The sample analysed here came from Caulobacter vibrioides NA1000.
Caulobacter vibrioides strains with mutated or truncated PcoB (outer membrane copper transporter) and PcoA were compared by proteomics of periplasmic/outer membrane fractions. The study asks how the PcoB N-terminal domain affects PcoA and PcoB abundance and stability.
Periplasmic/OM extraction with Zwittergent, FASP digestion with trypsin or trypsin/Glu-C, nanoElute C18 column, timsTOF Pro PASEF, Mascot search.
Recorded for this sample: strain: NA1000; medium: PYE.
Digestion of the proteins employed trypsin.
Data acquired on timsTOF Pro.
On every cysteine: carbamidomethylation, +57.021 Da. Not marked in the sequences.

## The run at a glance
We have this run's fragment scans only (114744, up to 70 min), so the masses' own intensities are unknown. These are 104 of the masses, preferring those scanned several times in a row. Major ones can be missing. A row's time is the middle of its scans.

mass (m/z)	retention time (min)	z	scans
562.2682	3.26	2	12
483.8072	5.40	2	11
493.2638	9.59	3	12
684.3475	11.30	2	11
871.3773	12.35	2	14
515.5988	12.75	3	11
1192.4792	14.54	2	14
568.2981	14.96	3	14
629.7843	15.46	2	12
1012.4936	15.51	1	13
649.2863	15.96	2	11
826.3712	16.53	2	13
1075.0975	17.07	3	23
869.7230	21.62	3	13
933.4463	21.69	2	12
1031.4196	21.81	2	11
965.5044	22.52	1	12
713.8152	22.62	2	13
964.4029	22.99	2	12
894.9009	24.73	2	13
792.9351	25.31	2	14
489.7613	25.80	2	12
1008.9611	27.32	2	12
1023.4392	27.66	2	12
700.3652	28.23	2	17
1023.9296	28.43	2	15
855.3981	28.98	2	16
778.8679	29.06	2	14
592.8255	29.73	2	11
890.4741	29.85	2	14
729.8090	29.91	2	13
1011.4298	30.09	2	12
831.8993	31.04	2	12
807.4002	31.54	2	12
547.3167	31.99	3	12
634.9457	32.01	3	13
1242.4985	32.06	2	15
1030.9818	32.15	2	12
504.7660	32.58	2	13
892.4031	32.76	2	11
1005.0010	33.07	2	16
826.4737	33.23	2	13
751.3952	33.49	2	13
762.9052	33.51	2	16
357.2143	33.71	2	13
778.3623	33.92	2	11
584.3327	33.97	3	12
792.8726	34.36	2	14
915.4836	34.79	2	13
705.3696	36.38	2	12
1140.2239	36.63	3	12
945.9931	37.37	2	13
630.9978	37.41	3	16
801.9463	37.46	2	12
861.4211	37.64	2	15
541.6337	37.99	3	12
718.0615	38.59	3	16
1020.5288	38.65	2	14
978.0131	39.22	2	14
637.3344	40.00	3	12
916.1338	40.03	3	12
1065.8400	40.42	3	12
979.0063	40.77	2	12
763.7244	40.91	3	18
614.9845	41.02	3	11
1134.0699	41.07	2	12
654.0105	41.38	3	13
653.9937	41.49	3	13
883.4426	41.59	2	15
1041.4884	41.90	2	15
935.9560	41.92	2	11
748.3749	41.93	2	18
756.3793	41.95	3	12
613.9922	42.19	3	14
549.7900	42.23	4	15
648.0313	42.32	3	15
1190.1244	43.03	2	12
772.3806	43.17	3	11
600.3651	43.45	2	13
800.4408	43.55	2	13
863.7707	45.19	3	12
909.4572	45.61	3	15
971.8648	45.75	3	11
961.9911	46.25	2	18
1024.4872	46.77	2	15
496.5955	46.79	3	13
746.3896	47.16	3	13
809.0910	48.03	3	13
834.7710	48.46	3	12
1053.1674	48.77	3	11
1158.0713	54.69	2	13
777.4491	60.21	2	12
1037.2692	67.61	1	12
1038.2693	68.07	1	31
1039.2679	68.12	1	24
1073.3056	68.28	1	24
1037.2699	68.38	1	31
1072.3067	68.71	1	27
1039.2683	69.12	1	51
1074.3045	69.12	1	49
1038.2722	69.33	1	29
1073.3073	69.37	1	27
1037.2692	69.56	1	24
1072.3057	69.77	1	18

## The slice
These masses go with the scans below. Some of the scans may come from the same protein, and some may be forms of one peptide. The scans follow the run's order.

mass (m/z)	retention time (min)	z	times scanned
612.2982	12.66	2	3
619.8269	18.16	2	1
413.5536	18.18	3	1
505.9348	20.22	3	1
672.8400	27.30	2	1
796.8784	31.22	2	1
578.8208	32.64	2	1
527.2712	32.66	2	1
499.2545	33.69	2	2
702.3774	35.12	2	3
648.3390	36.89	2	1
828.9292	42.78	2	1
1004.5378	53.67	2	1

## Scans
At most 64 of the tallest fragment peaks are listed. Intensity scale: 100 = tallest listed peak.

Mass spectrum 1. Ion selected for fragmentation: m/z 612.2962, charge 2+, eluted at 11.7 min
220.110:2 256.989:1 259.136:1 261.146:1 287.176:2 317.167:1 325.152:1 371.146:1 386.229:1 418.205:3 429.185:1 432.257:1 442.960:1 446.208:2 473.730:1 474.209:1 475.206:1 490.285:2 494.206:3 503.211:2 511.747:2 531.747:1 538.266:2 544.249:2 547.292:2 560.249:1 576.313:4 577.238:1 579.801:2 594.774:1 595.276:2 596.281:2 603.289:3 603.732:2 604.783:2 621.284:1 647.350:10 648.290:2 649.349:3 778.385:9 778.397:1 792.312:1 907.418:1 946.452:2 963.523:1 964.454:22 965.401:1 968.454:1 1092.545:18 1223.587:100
Shortlist: {"MKGEMASGGVTR": 0.99}
Source protein: DNA mismatch repair protein MutL (mutL, B8H173)
Assigned peaks: y2-NH3 259.14 | b3 317.17 | b4-NH3 429.19 | y4 432.26 | b4 446.21 | y10-H2O²⁺ 473.73 | y10-NH3²⁺ 474.21 | y11-NH3²⁺ 538.27 | y6 576.31 | b5 577.24 | prec-H2O²⁺ 603.29 | y7 647.35 | b6 648.29 | y8 778.39 | y9 907.42 | y10-H2O 946.45 | y10 964.45 | y11 1092.55 | prec 1223.59

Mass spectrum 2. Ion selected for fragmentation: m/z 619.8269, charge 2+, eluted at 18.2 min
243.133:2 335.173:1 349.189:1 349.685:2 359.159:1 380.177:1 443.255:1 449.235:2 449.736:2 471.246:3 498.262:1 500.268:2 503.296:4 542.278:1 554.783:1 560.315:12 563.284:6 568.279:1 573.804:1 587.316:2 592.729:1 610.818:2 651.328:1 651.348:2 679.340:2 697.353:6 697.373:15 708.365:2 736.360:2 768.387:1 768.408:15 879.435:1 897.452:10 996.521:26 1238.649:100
Shortlist: {"IEVEAHGGGLTR": 0.99}
Source protein: DNA mismatch repair protein MutL (mutL, B8H173)
Assigned peaks: b2 243.13 | y7²⁺ 349.19 | y9²⁺ 449.24 | b4 471.25 | y5 503.30 | b5 542.28 | y6 560.32 | y11²⁺ 563.28 | prec-H2O²⁺ 610.82 | a6 651.35 | b6 679.34 | y7 697.37 | a7 708.37 | b7 736.36 | y8 768.41 | y9-H2O 879.44 | y9 897.45 | y10 996.52 | prec 1238.65

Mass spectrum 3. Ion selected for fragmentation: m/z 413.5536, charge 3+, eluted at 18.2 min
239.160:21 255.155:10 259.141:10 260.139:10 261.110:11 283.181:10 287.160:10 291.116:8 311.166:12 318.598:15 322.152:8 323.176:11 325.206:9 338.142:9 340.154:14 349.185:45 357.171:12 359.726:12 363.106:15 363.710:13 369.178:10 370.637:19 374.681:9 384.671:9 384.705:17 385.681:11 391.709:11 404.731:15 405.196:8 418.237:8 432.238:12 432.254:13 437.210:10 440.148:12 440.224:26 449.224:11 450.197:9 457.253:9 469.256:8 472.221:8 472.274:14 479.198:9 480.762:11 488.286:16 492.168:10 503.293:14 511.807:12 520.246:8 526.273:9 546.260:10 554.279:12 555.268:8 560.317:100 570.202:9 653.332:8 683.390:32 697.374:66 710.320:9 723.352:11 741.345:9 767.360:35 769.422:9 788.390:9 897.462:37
The same neutral mass as scan 2, in a different charge state and at about the same time. The peaks in common include scan 2's y5, y6, y7, y7²⁺, y9 and y9²⁺.
Shortlist: {"IEVEAHGGGLTR": 0.90}
Source protein: DNA mismatch repair protein MutL (mutL, B8H173)
Assigned peaks: y2-NH3 259.14 | y7²⁺ 349.19 | y8²⁺ 384.71 | y9-H2O²⁺ 440.22 | y9²⁺ 449.22 | y5 503.29 | y11-H2O²⁺ 554.28 | y6 560.32 | y7 697.37 | y9 897.46

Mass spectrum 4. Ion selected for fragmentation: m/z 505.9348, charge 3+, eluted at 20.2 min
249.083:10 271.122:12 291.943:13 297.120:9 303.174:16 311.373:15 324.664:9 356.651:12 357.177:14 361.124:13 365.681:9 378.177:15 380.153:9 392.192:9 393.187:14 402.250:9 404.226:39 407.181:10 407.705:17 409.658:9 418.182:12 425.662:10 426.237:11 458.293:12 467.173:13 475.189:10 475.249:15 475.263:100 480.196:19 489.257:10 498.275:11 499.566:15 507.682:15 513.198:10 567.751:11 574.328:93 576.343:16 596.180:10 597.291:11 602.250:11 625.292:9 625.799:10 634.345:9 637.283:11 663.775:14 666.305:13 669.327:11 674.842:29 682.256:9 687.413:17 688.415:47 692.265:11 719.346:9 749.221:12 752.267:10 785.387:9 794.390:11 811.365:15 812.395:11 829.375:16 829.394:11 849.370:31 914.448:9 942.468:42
Shortlist: {"AQVHETYIVAQTR": 0.90}
Source protein: DNA mismatch repair protein MutL (mutL, B8H173)
Assigned peaks: y3 404.23 | y4 475.26 | y5 574.33 | y6 687.41 | b7-H2O 811.37 | b7 829.38 | b8 942.47

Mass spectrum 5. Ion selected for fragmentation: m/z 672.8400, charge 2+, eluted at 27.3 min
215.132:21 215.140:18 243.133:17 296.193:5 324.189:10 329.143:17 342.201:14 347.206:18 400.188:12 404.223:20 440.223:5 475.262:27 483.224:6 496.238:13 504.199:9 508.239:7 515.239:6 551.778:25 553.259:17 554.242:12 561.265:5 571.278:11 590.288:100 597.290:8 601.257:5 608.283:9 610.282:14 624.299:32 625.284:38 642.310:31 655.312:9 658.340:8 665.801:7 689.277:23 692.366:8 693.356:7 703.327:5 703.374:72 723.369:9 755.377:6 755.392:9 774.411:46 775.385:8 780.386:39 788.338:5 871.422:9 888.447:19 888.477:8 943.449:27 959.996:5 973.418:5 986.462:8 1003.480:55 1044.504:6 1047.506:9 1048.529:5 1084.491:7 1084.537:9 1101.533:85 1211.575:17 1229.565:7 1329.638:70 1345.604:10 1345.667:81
Shortlist: {"ELVDNAIDAGATR": 0.99}
Source protein: DNA mismatch repair protein MutL (mutL, B8H173)
Assigned peaks: a2 215.14 | b2 243.13 | b3-H2O 324.19 | int VDN 329.14 | b3 342.20 | y3 347.21 | y4 404.22 | y5 475.26 | y11²⁺ 551.78 | b5-H2O 553.26 | b5-NH3 554.24 | b5 571.28 | y6 590.29 | b6-H2O 624.30 | b6-NH3 625.28 | b6 642.31 | y7 703.37 | b7 755.39 | y8 774.41 | y9-NH3 871.42 | y9 888.45 | y10-NH3 986.46 | y10 1003.48 | y11-H2O 1084.54

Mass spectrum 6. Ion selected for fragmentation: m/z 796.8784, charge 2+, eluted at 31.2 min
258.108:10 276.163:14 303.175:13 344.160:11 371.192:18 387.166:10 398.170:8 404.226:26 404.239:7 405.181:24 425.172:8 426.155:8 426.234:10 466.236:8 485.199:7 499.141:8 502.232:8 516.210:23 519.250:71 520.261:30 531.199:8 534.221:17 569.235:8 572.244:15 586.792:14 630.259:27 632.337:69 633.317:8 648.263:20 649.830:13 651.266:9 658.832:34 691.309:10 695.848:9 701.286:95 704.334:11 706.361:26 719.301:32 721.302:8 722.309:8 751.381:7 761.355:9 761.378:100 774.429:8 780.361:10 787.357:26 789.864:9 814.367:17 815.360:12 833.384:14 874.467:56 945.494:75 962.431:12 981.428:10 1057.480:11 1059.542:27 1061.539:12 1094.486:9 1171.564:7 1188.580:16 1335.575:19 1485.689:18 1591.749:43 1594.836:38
Shortlist: {"EFQENALEIDQTR": 0.99}
Source protein: DNA mismatch repair protein MutL (mutL, B8H173)
Assigned peaks: int QE 258.11 | y2 276.16 | b3-H2O 387.17 | y3 404.23 | b3 405.18 | y4-NH3 502.23 | b4-H2O 516.21 | y4 519.25 | b4 534.22 | b5-H2O 630.26 | y5 632.34 | b5 648.26 | y11-H2O²⁺ 649.83 | y11²⁺ 658.83 | a6 691.31 | b6-H2O 701.29 | b6 719.30 | y6 761.38 | b7-H2O 814.37 | b7-NH3 815.36 | y7 874.47 | y8 945.49 | b9-NH3 1057.48 | y9 1059.54 | y10-NH3 1171.56 | y10 1188.58

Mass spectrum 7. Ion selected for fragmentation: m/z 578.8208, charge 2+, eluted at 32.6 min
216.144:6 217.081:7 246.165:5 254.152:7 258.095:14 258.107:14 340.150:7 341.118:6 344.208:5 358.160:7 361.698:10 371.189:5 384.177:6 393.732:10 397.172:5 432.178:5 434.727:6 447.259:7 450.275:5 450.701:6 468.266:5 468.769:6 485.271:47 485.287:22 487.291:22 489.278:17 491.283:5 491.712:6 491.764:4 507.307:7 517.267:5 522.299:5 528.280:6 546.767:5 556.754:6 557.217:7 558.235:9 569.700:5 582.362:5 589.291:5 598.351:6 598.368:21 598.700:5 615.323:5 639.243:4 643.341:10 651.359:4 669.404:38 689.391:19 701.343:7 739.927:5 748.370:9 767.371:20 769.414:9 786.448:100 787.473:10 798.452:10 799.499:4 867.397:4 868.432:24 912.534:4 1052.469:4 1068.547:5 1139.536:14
Shortlist: {"GEALPSIGSVAR": 0.90}
Source protein: DNA mismatch repair protein MutL (mutL, B8H173)
Assigned peaks: b3 258.11 | b4 371.19 | y8²⁺ 393.73 | y9²⁺ 450.28 | y5 489.28 | y7 689.39 | y8-NH3 769.41 | y8 786.45

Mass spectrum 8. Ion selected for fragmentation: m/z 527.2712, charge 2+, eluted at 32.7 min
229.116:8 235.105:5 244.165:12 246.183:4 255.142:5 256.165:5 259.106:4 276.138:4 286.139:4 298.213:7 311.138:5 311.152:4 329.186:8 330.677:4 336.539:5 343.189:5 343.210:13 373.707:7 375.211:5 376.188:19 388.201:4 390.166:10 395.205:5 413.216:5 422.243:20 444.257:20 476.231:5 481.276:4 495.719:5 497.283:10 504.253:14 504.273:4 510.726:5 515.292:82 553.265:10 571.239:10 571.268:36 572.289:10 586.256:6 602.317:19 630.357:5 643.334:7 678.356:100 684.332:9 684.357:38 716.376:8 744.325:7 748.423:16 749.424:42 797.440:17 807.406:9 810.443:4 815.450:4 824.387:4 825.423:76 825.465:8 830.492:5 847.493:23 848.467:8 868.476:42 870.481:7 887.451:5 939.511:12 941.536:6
Shortlist: {"DLFYATPAR": 0.99}
Source protein: DNA mismatch repair protein MutL (mutL, B8H173)
Assigned peaks: b2 229.12 | y6-H2O²⁺ 330.68 | y3 343.21 | b3 376.19 | y7²⁺ 413.22 | y4 444.26 | y5-H2O 497.28 | y5 515.29 | y6 678.36 | y7-H2O 807.41 | y7 825.42

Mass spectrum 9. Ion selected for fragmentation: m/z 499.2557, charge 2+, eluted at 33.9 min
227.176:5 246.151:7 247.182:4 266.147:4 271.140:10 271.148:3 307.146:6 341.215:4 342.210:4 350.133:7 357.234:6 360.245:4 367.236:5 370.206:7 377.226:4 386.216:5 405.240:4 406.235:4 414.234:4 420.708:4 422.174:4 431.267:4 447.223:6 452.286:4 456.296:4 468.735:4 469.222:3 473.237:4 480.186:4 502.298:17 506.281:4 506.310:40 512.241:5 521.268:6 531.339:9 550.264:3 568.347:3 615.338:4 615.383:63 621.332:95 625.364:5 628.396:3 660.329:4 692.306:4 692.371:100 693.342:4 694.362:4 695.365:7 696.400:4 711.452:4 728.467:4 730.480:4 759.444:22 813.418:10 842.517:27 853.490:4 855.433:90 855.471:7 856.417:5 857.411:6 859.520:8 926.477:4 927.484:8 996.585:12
Shortlist: {"AAYADFLAR": 0.99}
Source protein: DNA mismatch repair protein MutL (mutL, B8H173)
Assigned peaks: y3-NH3 342.21 | int YAD 350.13 | int ADFL 447.22 | y4 506.31 | y5 621.33 | y6 692.37 | y7 855.43 | y8 926.48
Likely co-fragmented peptide: GVNILANAVK (2+), giving b3 271.14 | y5 502.30 | b6 568.35 | y6 615.38 | y7 728.47

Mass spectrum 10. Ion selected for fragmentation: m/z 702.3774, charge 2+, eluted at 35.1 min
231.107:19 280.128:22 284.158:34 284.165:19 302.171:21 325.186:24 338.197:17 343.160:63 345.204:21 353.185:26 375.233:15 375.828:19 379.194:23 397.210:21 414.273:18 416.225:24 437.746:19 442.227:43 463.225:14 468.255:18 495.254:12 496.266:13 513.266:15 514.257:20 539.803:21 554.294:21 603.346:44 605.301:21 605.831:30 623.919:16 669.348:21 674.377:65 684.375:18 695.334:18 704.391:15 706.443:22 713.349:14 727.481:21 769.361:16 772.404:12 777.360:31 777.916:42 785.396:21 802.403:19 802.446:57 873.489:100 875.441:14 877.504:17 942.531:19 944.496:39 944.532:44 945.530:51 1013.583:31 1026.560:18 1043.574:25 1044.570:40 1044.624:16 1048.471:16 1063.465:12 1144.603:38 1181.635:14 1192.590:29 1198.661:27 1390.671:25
Shortlist: {"ASTTVAAQALDSIR": 0.99}
Source protein: DNA mismatch repair protein MutL (mutL, B8H173)
Assigned peaks: int TTV 302.17 | b4-H2O 343.16 | y3 375.23 | b5-H2O 442.23 | b6-H2O 513.27 | y5 603.35 | y6 674.38 | b8-NH3 713.35 | y7 802.45 | y8 873.49 | y9 944.53 | y9+i 945.53 | y10-NH3 1026.56 | y10 1043.57

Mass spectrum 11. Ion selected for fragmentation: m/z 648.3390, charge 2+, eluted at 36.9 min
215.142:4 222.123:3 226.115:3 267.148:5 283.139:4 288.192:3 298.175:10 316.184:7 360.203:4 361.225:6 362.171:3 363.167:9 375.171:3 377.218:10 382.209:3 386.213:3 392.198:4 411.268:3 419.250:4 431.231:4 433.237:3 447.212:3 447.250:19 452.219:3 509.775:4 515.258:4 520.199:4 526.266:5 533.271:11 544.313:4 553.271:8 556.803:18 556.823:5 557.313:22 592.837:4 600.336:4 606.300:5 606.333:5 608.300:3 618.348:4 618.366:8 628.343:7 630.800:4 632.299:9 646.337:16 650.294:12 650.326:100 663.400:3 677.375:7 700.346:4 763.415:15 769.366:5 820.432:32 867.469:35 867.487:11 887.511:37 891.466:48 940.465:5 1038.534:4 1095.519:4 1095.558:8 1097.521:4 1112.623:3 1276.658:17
Shortlist: {"LSGFAGLPTYNR": 0.99}
Source protein: DNA mismatch repair protein MutL (mutL, B8H173)
Assigned peaks: int PTY 362.17 | int SGFA 363.17 | y6²⁺ 382.21 | b6-H2O 515.26 | b6 533.27 | y4 553.27 | b7-H2O 628.34 | y5 650.33 | y6 763.42 | y7 820.43 | y8 891.47 | y9 1038.53 | y10 1095.56

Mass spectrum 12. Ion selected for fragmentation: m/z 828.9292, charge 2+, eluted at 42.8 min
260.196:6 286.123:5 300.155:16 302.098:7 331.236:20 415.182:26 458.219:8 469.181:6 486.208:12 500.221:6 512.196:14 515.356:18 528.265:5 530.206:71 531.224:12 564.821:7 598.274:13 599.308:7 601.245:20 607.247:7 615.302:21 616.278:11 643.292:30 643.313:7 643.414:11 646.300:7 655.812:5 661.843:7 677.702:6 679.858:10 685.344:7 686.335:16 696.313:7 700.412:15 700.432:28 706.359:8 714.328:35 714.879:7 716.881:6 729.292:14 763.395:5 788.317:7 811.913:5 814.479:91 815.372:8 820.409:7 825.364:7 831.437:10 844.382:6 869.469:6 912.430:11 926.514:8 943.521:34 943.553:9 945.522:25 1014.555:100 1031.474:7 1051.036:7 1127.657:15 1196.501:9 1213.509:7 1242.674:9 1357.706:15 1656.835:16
Shortlist: {"DIADDLAENGQALALK": 0.99}
Source protein: DNA mismatch repair protein MutL (mutL, B8H173)
Assigned peaks: y2 260.20 | b3 300.16 | int ADD 302.10 | y3 331.24 | b4 415.18 | b5-H2O 512.20 | y5 515.36 | b5 530.21 | a6 615.30 | b6 643.29 | y6 643.41 | a7 686.34 | b7-H2O 696.31 | y7 700.43 | y14-NH3²⁺ 706.36 | b7 714.33 | y14²⁺ 714.88 | y8 814.48 | prec-NH3²⁺ 820.41 | b8-H2O 825.36 | y9 943.52 | y10 1014.56 | y11 1127.66 | b12-NH3 1196.50 | b12 1213.51 | y12 1242.67 | y13 1357.71 | prec 1656.84

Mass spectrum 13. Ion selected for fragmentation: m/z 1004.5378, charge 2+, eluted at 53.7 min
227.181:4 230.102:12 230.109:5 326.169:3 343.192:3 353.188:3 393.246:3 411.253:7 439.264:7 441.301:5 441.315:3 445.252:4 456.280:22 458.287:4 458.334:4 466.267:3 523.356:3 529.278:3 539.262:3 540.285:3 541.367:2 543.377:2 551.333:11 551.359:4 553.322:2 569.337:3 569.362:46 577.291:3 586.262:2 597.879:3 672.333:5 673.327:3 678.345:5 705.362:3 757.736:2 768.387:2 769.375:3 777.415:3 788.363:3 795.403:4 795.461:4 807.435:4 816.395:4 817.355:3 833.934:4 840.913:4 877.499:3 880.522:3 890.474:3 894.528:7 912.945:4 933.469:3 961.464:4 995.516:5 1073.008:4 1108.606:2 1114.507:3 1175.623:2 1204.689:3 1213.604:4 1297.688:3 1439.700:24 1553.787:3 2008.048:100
Shortlist: {"QTLLLPEVVDLDPAEAER": 0.90}
Source protein: DNA mismatch repair protein MutL (mutL, B8H173)
Assigned peaks: b3-NH3 326.17 | b3 343.19 | b4 456.28 | a5 541.37 | b5-H2O 551.36 | b5 569.36 | y6 672.33 | y14-NH3²⁺ 768.39 | b7 795.46 | b8-NH3 877.50 | b8 894.53 | prec-H2O²⁺ 995.52 | b10 1108.61 | b11-NH3 1204.69 | y11 1213.60 | y13 1439.70 | prec 2008.05

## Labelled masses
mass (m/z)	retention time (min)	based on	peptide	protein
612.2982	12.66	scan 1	MKGEMASGGVTR	mutL
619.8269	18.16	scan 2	IEVEAHGGGLTR	mutL
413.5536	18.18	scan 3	IEVEAHGGGLTR	mutL
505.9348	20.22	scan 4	AQVHETYIVAQTR	mutL
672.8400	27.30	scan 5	ELVDNAIDAGATR	mutL
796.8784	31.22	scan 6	EFQENALEIDQTR	mutL
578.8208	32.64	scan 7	GEALPSIGSVAR	mutL
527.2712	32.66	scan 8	DLFYATPAR	mutL
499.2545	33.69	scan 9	AAYADFLAR	mutL
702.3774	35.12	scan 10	ASTTVAAQALDSIR	mutL
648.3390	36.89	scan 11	LSGFAGLPTYNR	mutL
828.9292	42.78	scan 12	DIADDLAENGQALALK	mutL
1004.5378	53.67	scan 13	QTLLLPEVVDLDPAEAER	mutL

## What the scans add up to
- Scans 1, 2, 3, 4, 5, 6, 7, 8, 9, 10, 11, 12 and 13: 12 peptides of DNA mismatch repair protein MutL (mutL, B8H173). These scans cover residues 29-53, 100-111, 154-162, 225-237, 242-253, 279-287, 342-355, 453-465, 485-514 and 557-572 of its 637 residues.